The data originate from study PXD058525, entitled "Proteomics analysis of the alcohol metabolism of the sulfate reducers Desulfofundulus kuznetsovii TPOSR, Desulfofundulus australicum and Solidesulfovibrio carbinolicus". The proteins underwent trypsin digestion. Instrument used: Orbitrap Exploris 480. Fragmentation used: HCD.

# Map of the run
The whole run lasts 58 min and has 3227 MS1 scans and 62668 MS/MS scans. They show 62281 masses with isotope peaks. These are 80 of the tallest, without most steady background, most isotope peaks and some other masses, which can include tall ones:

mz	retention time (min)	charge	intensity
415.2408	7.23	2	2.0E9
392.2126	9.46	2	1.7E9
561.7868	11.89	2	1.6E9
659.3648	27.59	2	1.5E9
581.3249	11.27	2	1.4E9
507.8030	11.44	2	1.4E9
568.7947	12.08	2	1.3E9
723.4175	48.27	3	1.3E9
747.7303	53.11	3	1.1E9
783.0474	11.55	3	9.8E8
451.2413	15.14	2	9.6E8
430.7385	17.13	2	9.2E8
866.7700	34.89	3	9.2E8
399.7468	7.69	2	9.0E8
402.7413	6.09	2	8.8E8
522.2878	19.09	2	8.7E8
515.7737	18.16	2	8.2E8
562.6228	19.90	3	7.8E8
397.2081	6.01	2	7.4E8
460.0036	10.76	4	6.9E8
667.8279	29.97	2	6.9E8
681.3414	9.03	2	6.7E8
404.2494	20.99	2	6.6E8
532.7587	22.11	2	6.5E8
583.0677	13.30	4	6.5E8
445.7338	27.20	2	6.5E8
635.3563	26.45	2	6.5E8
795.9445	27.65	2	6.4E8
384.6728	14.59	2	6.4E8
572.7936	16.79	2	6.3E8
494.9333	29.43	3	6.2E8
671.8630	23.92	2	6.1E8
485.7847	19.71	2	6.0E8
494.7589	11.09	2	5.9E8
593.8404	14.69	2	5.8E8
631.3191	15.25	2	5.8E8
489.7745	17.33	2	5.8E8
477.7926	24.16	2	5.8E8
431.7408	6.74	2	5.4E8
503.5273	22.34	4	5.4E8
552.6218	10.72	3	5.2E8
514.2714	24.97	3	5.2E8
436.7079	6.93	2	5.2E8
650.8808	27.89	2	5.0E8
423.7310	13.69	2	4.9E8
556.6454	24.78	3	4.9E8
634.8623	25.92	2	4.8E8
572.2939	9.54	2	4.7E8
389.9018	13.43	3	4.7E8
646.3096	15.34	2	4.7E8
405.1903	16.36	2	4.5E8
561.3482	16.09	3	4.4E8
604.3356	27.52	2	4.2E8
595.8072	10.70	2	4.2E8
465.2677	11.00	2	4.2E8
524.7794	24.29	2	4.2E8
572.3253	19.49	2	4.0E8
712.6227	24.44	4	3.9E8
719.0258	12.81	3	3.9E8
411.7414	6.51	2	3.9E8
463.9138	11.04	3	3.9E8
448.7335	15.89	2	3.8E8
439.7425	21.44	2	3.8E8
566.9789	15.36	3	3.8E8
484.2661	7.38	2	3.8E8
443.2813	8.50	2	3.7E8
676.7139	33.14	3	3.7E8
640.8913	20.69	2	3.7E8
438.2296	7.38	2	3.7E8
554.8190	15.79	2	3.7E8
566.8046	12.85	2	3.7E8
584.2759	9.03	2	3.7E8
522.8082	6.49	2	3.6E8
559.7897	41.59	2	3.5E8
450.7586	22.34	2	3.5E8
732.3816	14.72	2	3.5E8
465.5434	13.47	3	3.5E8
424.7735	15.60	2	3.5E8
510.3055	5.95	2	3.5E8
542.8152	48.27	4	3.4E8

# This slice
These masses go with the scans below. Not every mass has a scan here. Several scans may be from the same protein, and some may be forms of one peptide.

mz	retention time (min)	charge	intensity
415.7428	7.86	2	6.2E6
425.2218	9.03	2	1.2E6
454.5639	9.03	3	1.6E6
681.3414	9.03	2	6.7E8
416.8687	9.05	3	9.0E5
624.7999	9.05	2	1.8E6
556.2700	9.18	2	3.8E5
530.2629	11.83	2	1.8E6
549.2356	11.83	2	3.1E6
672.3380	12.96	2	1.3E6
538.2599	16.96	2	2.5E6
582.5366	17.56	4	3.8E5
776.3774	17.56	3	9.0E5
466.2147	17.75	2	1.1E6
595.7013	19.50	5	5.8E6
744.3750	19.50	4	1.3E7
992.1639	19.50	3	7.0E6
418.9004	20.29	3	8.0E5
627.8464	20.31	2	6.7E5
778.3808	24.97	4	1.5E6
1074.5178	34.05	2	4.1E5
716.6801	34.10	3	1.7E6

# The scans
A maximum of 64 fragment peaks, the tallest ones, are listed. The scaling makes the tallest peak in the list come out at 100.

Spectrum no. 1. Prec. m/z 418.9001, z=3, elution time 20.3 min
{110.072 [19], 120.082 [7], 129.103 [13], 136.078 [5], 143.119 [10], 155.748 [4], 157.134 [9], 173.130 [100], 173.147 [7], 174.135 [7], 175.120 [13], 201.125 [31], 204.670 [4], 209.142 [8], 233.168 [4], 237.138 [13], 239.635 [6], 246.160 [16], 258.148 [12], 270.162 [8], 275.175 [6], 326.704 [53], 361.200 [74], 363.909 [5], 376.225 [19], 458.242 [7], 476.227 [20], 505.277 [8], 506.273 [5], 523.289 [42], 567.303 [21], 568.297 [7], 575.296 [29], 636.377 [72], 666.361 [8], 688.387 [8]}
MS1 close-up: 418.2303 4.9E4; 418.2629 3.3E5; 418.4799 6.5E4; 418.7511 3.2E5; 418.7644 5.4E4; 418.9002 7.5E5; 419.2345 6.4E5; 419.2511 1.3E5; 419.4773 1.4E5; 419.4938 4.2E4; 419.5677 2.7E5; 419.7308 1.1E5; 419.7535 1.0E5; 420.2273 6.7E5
Matched peaks: immonium H (110.072) | y1 (175.120) | a2 (209.142) | b2 (237.138) | b4-H2O^2 (239.635) | y2 (361.200) | y3 (476.227) | b5 (567.303) | y4 (575.296) | y5 (688.387)
Proposed peptide: HVKMAIVDWR (99%)
Source protein: L-threonine dehydrogenase (C3Y92_00550, A0A4P6HFU0, Solidesulfovibrio carbinolicus)

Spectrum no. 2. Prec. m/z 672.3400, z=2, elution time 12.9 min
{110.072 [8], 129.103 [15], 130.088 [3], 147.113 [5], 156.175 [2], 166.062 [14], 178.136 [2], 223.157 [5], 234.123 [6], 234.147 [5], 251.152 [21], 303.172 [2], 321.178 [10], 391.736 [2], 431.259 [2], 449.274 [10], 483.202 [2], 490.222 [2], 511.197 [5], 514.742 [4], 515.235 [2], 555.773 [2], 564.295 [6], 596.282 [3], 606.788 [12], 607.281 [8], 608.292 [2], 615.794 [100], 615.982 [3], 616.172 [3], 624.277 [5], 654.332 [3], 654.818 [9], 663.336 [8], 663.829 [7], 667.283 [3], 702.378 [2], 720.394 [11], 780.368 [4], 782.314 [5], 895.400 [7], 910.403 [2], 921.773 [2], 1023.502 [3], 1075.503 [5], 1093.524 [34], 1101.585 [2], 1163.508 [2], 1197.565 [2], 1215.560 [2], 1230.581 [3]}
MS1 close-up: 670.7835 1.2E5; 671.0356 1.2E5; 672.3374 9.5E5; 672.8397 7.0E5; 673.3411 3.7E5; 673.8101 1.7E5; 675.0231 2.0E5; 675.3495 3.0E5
Matched peaks: immonium H (110.072) | y1-H2O (129.103) | y1-NH3 (130.088) | y1 (147.113) | a2 (223.157) | y2 (234.147) | b2 (251.152) | y3-H2O (303.172) | y3 (321.178) | y4-H2O (431.259) | y4 (449.274) | internal-HD(-18.01)FE (511.197) | b10^2 (555.773) | y5 (564.295) | a5 (596.282) | y11-H2O^2 (606.788) | y11-NH3^2 (607.281) | y11^2 (615.794) | b5 (624.277) | precursor-H2O^2 (663.336) | precursor-NH3^2 (663.829) | y7-H2O (702.378) | y7 (720.394) | b7 (780.368) | b8 (895.400) | b9 (1023.502) | y10-H2O (1075.503) | y10 (1093.524) | b11 (1197.565) | y11 (1230.581)
Proposed peptide: IHD(-18.01)FEGVDKSSK (65%); else IHDFE(-18.01)GVDKSSK (25%)
Source protein: L-threonine dehydrogenase (C3Y92_00550, A0A4P6HFU0, Solidesulfovibrio carbinolicus)

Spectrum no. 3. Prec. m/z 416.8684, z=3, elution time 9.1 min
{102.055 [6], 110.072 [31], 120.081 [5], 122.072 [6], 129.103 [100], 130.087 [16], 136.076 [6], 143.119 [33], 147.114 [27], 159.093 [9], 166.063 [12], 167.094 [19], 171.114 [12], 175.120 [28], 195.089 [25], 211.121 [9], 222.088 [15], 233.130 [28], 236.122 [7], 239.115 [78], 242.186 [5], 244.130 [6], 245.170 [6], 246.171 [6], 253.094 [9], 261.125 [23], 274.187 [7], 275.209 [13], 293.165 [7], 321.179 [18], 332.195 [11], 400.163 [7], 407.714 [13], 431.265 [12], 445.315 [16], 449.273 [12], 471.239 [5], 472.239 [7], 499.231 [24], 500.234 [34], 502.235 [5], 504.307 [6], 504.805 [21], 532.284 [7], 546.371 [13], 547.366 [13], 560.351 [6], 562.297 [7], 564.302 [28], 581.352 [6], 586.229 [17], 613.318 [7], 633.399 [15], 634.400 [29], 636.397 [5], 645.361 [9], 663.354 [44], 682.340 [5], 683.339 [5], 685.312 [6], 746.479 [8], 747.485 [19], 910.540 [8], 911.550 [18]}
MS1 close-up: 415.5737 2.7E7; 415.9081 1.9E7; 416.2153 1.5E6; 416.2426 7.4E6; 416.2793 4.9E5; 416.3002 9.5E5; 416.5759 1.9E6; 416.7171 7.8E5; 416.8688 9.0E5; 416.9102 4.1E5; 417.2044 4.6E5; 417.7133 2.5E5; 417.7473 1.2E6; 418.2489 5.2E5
Matched peaks: immonium E (102.055) | immonium H (110.072) | immonium F (120.081) | y1-H2O (129.103) | y1-NH3 (130.087) | y1 (147.114) | b2 (253.094) | y3 (321.179) | b3 (400.163) | y4-H2O (431.265) | y4 (449.273) | y5 (564.302) | b5 (586.229) | y6-H2O (645.361)
Proposed peptide: HDFEGVDKSSK (99%)
Source protein: L-threonine dehydrogenase (C3Y92_00550, A0A4P6HFU0, Solidesulfovibrio carbinolicus)

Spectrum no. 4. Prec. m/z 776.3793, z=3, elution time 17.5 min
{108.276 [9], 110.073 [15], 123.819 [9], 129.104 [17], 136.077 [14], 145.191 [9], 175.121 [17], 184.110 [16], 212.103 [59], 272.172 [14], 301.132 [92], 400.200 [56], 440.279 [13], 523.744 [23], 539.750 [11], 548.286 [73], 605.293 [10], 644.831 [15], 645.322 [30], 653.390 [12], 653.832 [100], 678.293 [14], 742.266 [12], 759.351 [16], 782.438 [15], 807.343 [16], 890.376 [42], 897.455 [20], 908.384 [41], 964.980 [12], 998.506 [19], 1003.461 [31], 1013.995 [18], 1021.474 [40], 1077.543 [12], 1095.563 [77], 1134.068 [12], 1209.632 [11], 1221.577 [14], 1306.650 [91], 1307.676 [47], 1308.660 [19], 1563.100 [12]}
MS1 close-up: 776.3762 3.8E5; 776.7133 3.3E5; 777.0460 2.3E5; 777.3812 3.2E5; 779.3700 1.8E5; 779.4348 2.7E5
Matched peaks: immonium H (110.073) | immonium Y (136.077) | internal-PN-CO (184.110) | internal-PN (212.103) | b2 (301.132) | b3 (400.200) | y10^2 (548.286) | y11^2 (605.293) | y12-H2O^2 (644.831) | y12-NH3^2 (645.322) | y6 (653.390) | y12^2 (653.832) | b5 (678.293) | y7 (782.438) | b6 (807.343) | b7-H2O (890.376) | y8 (897.455) | b7 (908.384) | y9 (998.506) | b8-H2O (1003.461) | y18^2 (1013.995) | b8 (1021.474) | y10-H2O (1077.543) | y10 (1095.563) | y12 (1306.650)
Proposed peptide: YHVYDETIPNPTDENVHKGV (90%)
Source protein: L-threonine dehydrogenase (C3Y92_00550, A0A4P6HFU0, Solidesulfovibrio carbinolicus)

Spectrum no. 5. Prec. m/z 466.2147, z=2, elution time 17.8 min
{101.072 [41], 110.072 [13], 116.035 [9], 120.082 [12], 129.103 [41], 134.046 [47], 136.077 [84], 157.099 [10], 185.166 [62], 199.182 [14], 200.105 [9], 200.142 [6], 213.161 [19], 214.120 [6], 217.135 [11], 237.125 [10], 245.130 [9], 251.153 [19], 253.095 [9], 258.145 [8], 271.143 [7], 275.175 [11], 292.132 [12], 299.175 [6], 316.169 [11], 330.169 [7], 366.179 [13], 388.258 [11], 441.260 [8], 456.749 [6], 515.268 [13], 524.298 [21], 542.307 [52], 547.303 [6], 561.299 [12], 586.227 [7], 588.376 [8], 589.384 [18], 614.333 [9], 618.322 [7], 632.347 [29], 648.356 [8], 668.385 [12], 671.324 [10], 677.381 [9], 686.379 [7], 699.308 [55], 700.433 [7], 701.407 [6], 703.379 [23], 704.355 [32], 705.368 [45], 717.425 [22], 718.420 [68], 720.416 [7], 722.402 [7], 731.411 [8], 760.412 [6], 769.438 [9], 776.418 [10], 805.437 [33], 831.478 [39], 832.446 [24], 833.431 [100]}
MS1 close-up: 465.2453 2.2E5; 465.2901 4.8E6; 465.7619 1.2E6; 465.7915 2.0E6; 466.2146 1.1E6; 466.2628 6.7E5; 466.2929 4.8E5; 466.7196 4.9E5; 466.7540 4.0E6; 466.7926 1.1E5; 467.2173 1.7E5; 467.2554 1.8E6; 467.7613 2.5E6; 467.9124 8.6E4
Matched peaks: immonium H (110.072) | y1-H2O (116.035) | immonium F (120.082) | y1 (134.046) | b2 (251.153) | b3 (366.179) | b6 (699.308)
Proposed peptide: IHDFEGVD (30%); else another sequence or form (70%)
Source protein: L-threonine dehydrogenase (C3Y92_00550, A0A4P6HFU0, Solidesulfovibrio carbinolicus), if the peptide is right

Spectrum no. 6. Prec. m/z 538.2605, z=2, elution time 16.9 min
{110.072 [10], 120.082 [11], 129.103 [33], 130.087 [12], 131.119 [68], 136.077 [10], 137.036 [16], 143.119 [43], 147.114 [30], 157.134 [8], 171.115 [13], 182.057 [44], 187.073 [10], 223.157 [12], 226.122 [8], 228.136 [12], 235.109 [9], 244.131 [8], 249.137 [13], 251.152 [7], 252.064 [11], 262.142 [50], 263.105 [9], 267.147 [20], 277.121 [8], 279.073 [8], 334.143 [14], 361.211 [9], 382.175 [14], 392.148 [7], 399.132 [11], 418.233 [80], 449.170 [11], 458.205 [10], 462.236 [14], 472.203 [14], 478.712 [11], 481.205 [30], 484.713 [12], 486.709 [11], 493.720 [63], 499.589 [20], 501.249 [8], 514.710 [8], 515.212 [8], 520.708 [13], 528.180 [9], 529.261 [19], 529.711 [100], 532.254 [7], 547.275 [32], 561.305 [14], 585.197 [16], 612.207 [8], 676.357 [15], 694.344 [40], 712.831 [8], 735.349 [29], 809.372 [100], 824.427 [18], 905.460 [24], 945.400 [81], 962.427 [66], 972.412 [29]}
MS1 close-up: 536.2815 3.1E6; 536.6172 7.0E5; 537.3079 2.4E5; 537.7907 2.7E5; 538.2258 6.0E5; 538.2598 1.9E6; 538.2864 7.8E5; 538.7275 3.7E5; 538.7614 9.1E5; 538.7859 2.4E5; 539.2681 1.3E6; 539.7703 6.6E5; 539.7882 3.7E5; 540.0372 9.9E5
Matched peaks: immonium H (110.072) | immonium F (120.082) | y1-H2O (129.103) | y1-NH3 (130.087) | y1 (147.114) | internal-EG (187.073) | internal-DF-CO (235.109) | y2-H2O (244.131) | b2-H2O (249.137) | y2 (262.142) | internal-DF (263.105) | b2 (267.147) | internal-FE (277.121) | internal-FEG (334.143) | y3 (361.211) | b3 (382.175) | internal-DFE (392.148) | y4 (418.233) | internal-DFEG (449.170) | y5 (547.275) | y6 (694.344) | y7 (809.372) | y8-NH3 (945.400) | y8 (962.427)
Proposed peptide: IH(+15.99)DFEGVDK (90%)
Source protein: L-threonine dehydrogenase (C3Y92_00550, A0A4P6HFU0, Solidesulfovibrio carbinolicus)

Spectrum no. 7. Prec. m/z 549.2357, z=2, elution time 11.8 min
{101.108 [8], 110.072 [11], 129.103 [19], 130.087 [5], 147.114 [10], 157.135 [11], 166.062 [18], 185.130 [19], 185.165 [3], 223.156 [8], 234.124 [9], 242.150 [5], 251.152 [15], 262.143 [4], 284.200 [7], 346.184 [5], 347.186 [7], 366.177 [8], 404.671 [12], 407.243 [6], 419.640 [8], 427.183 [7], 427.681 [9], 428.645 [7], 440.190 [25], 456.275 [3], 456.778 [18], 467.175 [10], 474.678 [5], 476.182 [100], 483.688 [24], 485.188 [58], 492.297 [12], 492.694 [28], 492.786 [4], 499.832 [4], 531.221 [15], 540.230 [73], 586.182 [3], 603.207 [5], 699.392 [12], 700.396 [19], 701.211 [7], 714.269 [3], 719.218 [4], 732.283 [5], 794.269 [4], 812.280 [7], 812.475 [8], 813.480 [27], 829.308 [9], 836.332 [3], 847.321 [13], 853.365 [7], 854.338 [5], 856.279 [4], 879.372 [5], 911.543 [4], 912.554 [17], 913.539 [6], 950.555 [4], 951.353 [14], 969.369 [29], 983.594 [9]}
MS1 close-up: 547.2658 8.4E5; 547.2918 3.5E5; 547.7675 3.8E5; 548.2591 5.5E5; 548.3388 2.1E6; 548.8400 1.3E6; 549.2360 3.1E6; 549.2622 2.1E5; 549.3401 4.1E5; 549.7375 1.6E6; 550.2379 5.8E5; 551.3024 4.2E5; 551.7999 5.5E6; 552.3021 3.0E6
Matched peaks: immonium K (101.108) | immonium H (110.072) | y1-H2O (129.103) | y1-NH3 (130.087) | y1 (147.114) | a2 (223.156) | b2 (251.152) | y2 (262.143) | b3 (366.177) | b8-H2O^2 (467.175) | b8^2 (476.182) | y8-H2O^2 (483.688) | y8^2 (492.694) | precursor-H2O^2 (540.230) | y6 (732.283) | y7-H2O (829.308) | b7 (836.332) | y7 (847.321) | b8 (951.353)
Proposed peptide: IHDFEGVDK, carrying a calcium ion in place of two protons (+37.947 Da) at an undetermined site (90%)
Source protein: L-threonine dehydrogenase (C3Y92_00550, A0A4P6HFU0, Solidesulfovibrio carbinolicus)

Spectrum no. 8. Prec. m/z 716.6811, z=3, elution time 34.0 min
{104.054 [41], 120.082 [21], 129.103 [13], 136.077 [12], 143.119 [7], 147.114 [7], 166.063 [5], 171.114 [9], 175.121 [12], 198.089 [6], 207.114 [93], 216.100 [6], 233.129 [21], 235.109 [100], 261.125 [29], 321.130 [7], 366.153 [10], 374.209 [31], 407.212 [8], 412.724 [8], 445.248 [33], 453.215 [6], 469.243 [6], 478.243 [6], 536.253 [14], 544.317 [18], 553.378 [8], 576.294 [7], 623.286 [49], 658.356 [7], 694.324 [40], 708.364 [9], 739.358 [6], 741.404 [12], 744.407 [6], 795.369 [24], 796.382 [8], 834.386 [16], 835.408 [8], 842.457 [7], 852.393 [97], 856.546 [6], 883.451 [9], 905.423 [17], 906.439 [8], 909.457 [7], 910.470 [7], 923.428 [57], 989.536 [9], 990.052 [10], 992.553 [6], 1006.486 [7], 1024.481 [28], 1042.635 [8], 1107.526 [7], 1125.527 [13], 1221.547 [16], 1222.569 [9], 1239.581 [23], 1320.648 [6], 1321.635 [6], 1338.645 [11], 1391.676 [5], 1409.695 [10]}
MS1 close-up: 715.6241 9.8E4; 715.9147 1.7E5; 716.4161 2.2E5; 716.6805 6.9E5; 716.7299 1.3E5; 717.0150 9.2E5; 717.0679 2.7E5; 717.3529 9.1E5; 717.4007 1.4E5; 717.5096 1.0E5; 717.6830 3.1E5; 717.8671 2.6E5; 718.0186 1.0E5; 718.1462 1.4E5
Matched peaks: immonium M (104.054) | immonium F (120.082) | immonium Y (136.077) | internal-AV-CO (143.119) | internal-AV (171.114) | y1 (175.121) | internal-NT-H2O (198.089) | a2 (207.114) | internal-NT (216.100) | internal-PY-CO (233.129) | b2 (235.109) | internal-PY (261.125) | b3 (366.153) | internal-PYL (374.209) | y3 (407.212) | internal-PYLA (445.248) | y9-H2O^2 (453.215) | y4 (536.253) | internal-PYLAV (544.317) | y5 (623.286) | internal-PYLAVN (658.356) | y6 (694.324) | b6 (739.358) | y7 (795.369) | y8-H2O (834.386) | y8 (852.393) | y9-H2O (905.423) | b8 (909.457) | y9 (923.428) | b9-NH3 (1006.486) | y10 (1024.481) | b10-NH3 (1107.526) | y11 (1125.527) | y12-H2O (1221.547) | y12-NH3 (1222.569) | y12 (1239.581) | y13-H2O (1320.648) | y13-NH3 (1321.635) | y13 (1338.645) | y14-H2O (1391.676) | y14 (1409.695)
Proposed peptide: SFMPYLAVNTTAGTASEMTR (99%)
Source protein: L-threonine dehydrogenase (C3Y92_00550, A0A4P6HFU0, Solidesulfovibrio carbinolicus)

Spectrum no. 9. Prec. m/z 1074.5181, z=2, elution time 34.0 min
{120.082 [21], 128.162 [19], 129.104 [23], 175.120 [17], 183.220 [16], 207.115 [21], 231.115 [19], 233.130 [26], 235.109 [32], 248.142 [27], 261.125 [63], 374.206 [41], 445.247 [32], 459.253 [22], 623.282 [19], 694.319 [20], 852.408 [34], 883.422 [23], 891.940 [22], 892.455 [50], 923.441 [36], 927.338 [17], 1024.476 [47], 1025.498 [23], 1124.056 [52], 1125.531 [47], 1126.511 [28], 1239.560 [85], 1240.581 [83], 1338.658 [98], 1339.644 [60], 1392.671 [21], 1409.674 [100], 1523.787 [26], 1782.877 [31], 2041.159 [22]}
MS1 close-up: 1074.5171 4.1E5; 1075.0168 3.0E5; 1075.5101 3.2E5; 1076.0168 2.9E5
The same neutral mass as scan 8, at another charge and at about the same time. Shared peaks include that scan's y5, y6, y9, y10, y11, y12, y13 and y14.
Matched peaks: immonium F (120.082) | y1 (175.120) | a2 (207.115) | internal-PY-CO (233.130) | b2 (235.109) | internal-PY (261.125) | internal-PYL (374.206) | internal-PYLA (445.247) | y5 (623.282) | y6 (694.319) | y17-NH3^2 (883.422) | y17^2 (891.940) | y9 (923.441) | y10 (1024.476) | y11 (1125.531) | y12 (1239.560) | y13 (1338.658) | y14 (1409.674) | y17 (1782.877)
Proposed peptide: SFMPYLAVNTTAGTASEMTR (99%)
Source protein: L-threonine dehydrogenase (C3Y92_00550, A0A4P6HFU0, Solidesulfovibrio carbinolicus)

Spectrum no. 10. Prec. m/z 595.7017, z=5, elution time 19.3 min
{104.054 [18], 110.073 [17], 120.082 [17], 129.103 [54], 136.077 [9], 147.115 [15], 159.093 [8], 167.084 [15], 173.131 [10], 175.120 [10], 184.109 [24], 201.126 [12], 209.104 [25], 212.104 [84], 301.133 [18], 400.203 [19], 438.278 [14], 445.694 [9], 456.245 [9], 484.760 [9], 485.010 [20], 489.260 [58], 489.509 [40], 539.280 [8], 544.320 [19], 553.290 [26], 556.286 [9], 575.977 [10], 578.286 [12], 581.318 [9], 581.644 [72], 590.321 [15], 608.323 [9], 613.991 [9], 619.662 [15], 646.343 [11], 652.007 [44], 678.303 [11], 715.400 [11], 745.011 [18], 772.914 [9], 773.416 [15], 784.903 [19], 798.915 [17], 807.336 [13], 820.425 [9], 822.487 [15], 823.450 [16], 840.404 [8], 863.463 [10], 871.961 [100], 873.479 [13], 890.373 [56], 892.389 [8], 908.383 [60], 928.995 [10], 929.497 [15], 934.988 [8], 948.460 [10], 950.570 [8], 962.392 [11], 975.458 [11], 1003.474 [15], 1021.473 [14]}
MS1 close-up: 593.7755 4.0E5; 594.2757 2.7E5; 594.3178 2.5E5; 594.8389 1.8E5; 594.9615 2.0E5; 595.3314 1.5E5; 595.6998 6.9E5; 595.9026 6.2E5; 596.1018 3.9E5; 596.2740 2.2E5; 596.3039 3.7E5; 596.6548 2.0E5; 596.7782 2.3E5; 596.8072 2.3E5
Compared with scan 4, this peptide measures about 647.36 Da heavier. Shared peaks include scan 4's b2, b3, b5, b6, b7 and b8. Moved by the same mass, divided by the ion's charge: that scan's y10^2 to 871.961 (y15^2 here).
Matched peaks: immonium H (110.073) | y1-H2O (129.103) | immonium Y (136.077) | y1 (147.115) | internal-PN-CO (184.109) | internal-PN (212.104) | b2 (301.133) | b3 (400.203) | y3 (438.278) | b7-H2O^2 (445.694) | y9^2 (544.320) | y15^3 (581.644) | y16^3 (619.662) | y17^3 (652.007) | b5 (678.303) | y12^2 (715.400) | y13^2 (772.914) | y13^2 M+1 (773.416) | b6 (807.336) | y7 (822.487) | y14^2 (823.450) | y15-NH3^2 (863.463) | y15^2 (871.961) | b7-H2O (890.373) | b7 (908.383) | y16^2 (928.995) | y16^2 M+1 (929.497) | y8 (950.570) | b8-H2O (1003.474) | b8 (1021.473)
Proposed peptide: YHVYDETIPNPTDENVHKGVEVYKK (99%)
Source protein: L-threonine dehydrogenase (C3Y92_00550, A0A4P6HFU0, Solidesulfovibrio carbinolicus)

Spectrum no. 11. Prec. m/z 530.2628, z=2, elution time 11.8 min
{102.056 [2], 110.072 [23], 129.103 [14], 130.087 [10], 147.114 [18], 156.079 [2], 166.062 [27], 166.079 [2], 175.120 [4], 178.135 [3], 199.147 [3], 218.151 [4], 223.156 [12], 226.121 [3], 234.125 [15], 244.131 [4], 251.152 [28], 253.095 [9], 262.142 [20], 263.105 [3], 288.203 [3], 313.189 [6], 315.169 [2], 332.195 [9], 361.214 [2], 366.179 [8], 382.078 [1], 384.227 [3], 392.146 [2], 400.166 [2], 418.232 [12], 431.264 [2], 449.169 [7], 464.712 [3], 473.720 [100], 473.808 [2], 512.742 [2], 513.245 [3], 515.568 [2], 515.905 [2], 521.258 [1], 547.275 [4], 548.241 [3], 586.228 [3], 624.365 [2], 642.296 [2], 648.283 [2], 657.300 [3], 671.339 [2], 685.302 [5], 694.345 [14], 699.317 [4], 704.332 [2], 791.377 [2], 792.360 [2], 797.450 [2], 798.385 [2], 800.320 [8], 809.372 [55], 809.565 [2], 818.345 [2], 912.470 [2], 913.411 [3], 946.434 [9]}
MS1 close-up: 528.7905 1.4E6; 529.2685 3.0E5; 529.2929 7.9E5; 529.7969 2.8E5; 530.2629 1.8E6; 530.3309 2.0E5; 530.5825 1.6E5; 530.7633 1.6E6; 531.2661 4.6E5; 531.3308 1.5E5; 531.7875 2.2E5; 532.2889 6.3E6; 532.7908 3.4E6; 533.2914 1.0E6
Relative to scan 6, this peptide measures about 16.00 Da lighter. Recurring here: that scan's y1, y2, y3, y4, y5, y6 and y7. Shifted by that mass: scan 6's b2 to 251.152, b3 to 366.179, y8 to 946.434.
Matched peaks: immonium E (102.056) | immonium H (110.072) | y1-H2O (129.103) | y1-NH3 (130.087) | y1 (147.114) | a2 (223.156) | y2-H2O (244.131) | b2 (251.152) | internal-HD (253.095) | y2 (262.142) | internal-DF (263.105) | y3 (361.214) | b3 (366.179) | internal-DFE (392.146) | internal-HDF (400.166) | y4 (418.232) | internal-DFEG (449.169) | y8-H2O^2 (464.712) | y8^2 (473.720) | b4 (513.245) | precursor-H2O^2 (521.258) | y5 (547.275) | b5 (642.296) | y6 (694.345) | b6 (699.317) | b7 (798.385) | y7 (809.372) | b8 (913.411) | y8 (946.434)
Proposed peptide: IHDFEGVDK (99%)
Source protein: L-threonine dehydrogenase (C3Y92_00550, A0A4P6HFU0, Solidesulfovibrio carbinolicus)

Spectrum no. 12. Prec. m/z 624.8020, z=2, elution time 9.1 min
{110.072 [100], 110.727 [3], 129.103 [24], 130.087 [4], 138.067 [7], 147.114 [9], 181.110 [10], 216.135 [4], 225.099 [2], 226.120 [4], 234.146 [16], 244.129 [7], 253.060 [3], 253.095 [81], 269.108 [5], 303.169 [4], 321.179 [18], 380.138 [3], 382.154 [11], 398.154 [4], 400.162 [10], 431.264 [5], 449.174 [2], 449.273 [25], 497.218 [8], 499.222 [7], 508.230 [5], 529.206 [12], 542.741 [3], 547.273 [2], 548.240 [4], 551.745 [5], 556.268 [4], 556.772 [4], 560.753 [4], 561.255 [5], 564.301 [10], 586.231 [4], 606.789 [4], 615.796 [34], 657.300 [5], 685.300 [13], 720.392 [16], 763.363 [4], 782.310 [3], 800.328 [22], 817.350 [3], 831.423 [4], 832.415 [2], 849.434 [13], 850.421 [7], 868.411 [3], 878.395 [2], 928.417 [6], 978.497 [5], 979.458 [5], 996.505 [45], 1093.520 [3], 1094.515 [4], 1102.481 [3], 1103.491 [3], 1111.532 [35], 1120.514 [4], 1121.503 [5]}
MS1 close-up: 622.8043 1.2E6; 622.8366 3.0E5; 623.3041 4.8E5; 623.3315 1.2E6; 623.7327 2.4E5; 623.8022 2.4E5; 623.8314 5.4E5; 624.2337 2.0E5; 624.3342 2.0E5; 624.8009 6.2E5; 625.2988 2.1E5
The same neutral mass as scan 3, in a different charge state and at about the same time. Shared peaks include scan 3's b2, b3, b5, y1, y3, y4 and y5.
Matched peaks: immonium H (110.072) | y1-H2O (129.103) | y1-NH3 (130.087) | y1 (147.114) | y2-H2O (216.135) | a2 (225.099) | y2 (234.146) | internal-DK (244.129) | b2 (253.095) | y3-H2O (303.169) | y3 (321.179) | b3-H2O (382.154) | b3 (400.162) | y4-H2O (431.264) | y4 (449.273) | b9-H2O^2 (499.222) | b9^2 (508.230) | b4 (529.206) | b10-H2O^2 (542.741) | y5-NH3 (547.273) | b10^2 (551.745) | y10^2 (556.268) | y10^2 M+1 (556.772) | y5 (564.301) | b5 (586.231) | precursor-H2O^2 (615.796) | a6 (657.300) | b6 (685.300) | y7 (720.392) | b7-H2O (782.310) | b7 (800.328) | y8-H2O (831.423) | y8-NH3 (832.415) | y8 (849.434) | b8 (928.417) | y9-H2O (978.497) | y9 (996.505) | y10-H2O (1093.520) | y10-NH3 (1094.515) | b10 (1102.481) | b10 M+1 (1103.491) | y10 (1111.532)
Proposed peptide: HDFEGVDKSSK (99%)
Source protein: L-threonine dehydrogenase (C3Y92_00550, A0A4P6HFU0, Solidesulfovibrio carbinolicus)

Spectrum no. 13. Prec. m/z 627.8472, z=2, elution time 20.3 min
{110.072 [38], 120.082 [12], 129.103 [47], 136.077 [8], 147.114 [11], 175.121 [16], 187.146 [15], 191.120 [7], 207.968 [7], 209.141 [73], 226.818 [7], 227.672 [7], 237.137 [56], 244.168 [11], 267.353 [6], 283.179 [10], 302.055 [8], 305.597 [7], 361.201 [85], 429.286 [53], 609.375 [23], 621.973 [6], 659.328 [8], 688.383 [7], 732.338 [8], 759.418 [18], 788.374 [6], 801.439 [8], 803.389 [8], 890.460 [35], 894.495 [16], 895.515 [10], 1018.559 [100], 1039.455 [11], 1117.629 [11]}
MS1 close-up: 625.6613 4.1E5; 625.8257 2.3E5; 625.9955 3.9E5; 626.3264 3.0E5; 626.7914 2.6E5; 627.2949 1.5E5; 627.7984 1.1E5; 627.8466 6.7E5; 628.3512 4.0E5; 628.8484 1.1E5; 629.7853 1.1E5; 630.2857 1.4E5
The same neutral mass as scan 1, at another charge and at about the same time. The peaks in common include that scan's b2, y1, y2 and y5.
Matched peaks: immonium H (110.072) | y1 (175.121) | a2 (209.141) | b2 (237.137) | y2 (361.201) | y5 (688.383) | y6 (759.418) | y7 (890.460) | b8 (894.495) | y8 (1018.559) | y9 (1117.629)
Proposed peptide: HVKMAIVDWR (99%)
Source protein: L-threonine dehydrogenase (C3Y92_00550, A0A4P6HFU0, Solidesulfovibrio carbinolicus)

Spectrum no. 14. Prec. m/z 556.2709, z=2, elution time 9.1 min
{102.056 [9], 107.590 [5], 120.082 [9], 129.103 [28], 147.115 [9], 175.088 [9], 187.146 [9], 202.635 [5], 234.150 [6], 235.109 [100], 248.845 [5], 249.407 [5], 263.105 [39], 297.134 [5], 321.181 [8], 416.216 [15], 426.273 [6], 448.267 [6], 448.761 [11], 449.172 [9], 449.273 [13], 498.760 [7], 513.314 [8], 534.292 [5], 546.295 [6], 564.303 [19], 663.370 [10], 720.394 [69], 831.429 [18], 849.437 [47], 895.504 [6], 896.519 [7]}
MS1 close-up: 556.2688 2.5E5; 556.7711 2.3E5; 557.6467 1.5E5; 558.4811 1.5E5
Against scan 3, the neutral mass is about 137.06 Da lighter. Shared peaks include scan 3's y1, y3, y4 and y5. Shifted by that mass: that scan's b3 to 263.105 (b2 here), b5 to 449.172 (b4 here).
Matched peaks: immonium E (102.056) | immonium F (120.082) | y1-H2O (129.103) | y1 (147.115) | y2 (234.150) | a2 (235.109) | b2 (263.105) | y3 (321.181) | y8-H2O^2 (416.216) | b4 (449.172) | y4 (449.273) | y9^2 (498.760) | y5-H2O (546.295) | y5 (564.303) | y6 (663.370) | y7 (720.394) | y8-H2O (831.429) | y8 (849.437)
Proposed peptide: DFEGVDKSSK (99%)
Source protein: L-threonine dehydrogenase (C3Y92_00550, A0A4P6HFU0, Solidesulfovibrio carbinolicus)

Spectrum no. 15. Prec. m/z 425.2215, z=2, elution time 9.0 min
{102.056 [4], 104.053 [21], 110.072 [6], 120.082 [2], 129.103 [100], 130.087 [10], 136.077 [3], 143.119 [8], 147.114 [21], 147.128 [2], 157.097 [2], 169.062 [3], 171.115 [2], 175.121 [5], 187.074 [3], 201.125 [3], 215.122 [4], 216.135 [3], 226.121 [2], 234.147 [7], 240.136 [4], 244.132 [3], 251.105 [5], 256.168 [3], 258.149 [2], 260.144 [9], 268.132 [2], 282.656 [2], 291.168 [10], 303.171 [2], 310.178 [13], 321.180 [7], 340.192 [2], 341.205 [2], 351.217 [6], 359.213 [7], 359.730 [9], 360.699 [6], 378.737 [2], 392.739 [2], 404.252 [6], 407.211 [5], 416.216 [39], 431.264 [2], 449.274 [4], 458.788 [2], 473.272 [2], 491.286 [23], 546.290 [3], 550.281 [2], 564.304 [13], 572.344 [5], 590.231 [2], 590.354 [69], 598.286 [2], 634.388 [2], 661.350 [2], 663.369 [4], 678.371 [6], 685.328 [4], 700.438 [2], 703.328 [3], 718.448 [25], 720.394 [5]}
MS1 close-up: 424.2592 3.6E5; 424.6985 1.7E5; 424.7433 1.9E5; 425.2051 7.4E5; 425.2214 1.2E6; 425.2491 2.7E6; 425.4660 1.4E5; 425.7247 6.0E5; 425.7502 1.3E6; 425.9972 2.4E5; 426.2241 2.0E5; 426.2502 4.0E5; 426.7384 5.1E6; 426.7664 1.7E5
Compared with scan 14, the neutral mass is about 262.10 Da lighter. The peaks in common include that scan's y1, y2, y3, y4, y5, y6 and y7. Moved by the same mass: scan 14's b4 to 187.074 (b2 here).
Matched peaks: a1 (102.056) | y1-H2O (129.103) | y1-NH3 (130.087) | y1 (147.114) | b2-H2O (169.062) | b2 (187.074) | y2-H2O (216.135) | y2 (234.147) | a3 (258.149) | b3-H2O (268.132) | y5^2 (282.656) | y3-H2O (303.171) | y3 (321.180) | y7^2 (360.699) | precursor-H2O^2 (416.216) | y4-H2O (431.264) | y4 (449.274) | y5-H2O (546.290) | y5 (564.304) | b6-H2O (598.286) | y6 (663.369) | b7-H2O (685.328) | b7 (703.328) | y7 (720.394)
Proposed peptide: EGVDKSSK (99%)
Source protein: L-threonine dehydrogenase (C3Y92_00550, A0A4P6HFU0, Solidesulfovibrio carbinolicus)

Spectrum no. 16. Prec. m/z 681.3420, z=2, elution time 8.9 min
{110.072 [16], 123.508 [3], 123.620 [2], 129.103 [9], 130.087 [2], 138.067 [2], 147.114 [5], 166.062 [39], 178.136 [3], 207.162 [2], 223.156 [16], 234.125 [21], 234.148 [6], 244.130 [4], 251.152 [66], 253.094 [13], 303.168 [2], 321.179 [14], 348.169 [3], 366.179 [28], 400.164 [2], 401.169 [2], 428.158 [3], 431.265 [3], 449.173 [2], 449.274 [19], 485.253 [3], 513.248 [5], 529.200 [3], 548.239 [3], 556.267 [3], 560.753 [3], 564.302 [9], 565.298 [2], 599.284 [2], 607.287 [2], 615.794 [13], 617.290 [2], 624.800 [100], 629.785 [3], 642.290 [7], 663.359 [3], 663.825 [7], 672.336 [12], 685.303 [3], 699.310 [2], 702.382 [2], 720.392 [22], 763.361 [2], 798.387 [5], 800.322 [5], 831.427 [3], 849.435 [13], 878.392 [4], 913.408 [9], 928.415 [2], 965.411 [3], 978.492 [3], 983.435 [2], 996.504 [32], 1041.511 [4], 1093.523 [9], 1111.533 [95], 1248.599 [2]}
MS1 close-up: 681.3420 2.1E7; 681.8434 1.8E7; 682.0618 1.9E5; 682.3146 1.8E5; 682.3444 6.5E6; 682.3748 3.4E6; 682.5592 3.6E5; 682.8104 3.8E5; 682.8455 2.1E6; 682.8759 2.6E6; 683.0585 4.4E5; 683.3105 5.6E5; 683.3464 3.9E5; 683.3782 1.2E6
Against scan 12, this peptide measures about 113.08 Da heavier. The two peak together, so the shorter may have broken off the longer in the ion source. Recurring here: scan 12's y3, y4, y5, y7, y8, y9, y10 and y10^2. Moved by the same mass: that scan's b2 to 366.179 (b3 here), b3 to 513.248 (b4 here), b4 to 642.290 (b5 here), b5 to 699.310 (b6 here), b6 to 798.387 (b7 here).
Matched peaks: immonium H (110.072) | y1-H2O (129.103) | y1-NH3 (130.087) | y1 (147.114) | a2 (223.156) | y2 (234.148) | internal-DK (244.130) | b2 (251.152) | internal-HD (253.094) | y3-H2O (303.168) | y3 (321.179) | b3-H2O (348.169) | b3 (366.179) | internal-HDF (400.164) | internal-EGVD (401.169) | y4-H2O (431.265) | y4 (449.274) | a4 (485.253) | b4 (513.248) | y10^2 (556.267) | y5 (564.302) | b11-H2O^2 (599.284) | y11-H2O^2 (615.794) | y11^2 (624.800) | b5 (642.290) | precursor-H2O^2 (672.336) | b6 (699.310) | y7-H2O (702.382) | y7 (720.392) | b7 (798.387) | y8-H2O (831.427) | y8 (849.435) | b8 (913.408) | y9-H2O (978.492) | y9 (996.504) | b9 (1041.511) | y10-H2O (1093.523) | y10 (1111.533) | y11 (1248.599)
Proposed peptide: IHDFEGVDKSSK (99%)
Source protein: L-threonine dehydrogenase (C3Y92_00550, A0A4P6HFU0, Solidesulfovibrio carbinolicus)

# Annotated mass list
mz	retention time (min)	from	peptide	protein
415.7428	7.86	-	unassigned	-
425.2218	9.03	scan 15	EGVDKSSK	L-threonine dehydrogenase (A0A4P6HFU0)
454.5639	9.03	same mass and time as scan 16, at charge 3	IHDFEGVDKSSK	L-threonine dehydrogenase (A0A4P6HFU0)
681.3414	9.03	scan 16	IHDFEGVDKSSK	L-threonine dehydrogenase (A0A4P6HFU0)
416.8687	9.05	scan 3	HDFEGVDKSSK	L-threonine dehydrogenase (A0A4P6HFU0)
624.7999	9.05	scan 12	HDFEGVDKSSK	L-threonine dehydrogenase (A0A4P6HFU0)
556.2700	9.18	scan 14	DFEGVDKSSK	L-threonine dehydrogenase (A0A4P6HFU0)
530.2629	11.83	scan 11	IHDFEGVDK	L-threonine dehydrogenase (A0A4P6HFU0)
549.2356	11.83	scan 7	IHDFEGVDK + a calcium ion in place of two protons (+37.947 Da) (site open)	L-threonine dehydrogenase (A0A4P6HFU0)
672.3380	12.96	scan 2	IHD(-18.01)FEGVDKSSK (site uncertain)	L-threonine dehydrogenase (A0A4P6HFU0)
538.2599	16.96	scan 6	IH(+15.99)DFEGVDK	L-threonine dehydrogenase (A0A4P6HFU0)
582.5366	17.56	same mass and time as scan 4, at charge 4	YHVYDETIPNPTDENVHKGV	L-threonine dehydrogenase (A0A4P6HFU0)
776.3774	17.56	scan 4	YHVYDETIPNPTDENVHKGV	L-threonine dehydrogenase (A0A4P6HFU0)
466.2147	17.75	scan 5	IHDFEGVD (only a guess)	L-threonine dehydrogenase (A0A4P6HFU0), if the peptide is right
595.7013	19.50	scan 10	YHVYDETIPNPTDENVHKGVEVYKK	L-threonine dehydrogenase (A0A4P6HFU0)
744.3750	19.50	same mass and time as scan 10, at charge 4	YHVYDETIPNPTDENVHKGVEVYKK	L-threonine dehydrogenase (A0A4P6HFU0)
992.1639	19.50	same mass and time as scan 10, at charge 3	YHVYDETIPNPTDENVHKGVEVYKK	L-threonine dehydrogenase (A0A4P6HFU0)
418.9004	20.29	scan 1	HVKMAIVDWR	L-threonine dehydrogenase (A0A4P6HFU0)
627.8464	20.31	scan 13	HVKMAIVDWR	L-threonine dehydrogenase (A0A4P6HFU0)
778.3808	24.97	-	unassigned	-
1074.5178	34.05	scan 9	SFMPYLAVNTTAGTASEMTR	L-threonine dehydrogenase (A0A4P6HFU0)
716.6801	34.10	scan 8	SFMPYLAVNTTAGTASEMTR	L-threonine dehydrogenase (A0A4P6HFU0)

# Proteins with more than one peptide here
- Scans 1, 2, 3, 4, 6, 7, 8, 9, 10, 11, 12, 13, 14, 15 and 16: 9 peptides of L-threonine dehydrogenase (C3Y92_00550, A0A4P6HFU0, Solidesulfovibrio carbinolicus). These scans cover residues 66-90, 121-152 and 162-171 of its 393 residues. Scan 5 may belong here too.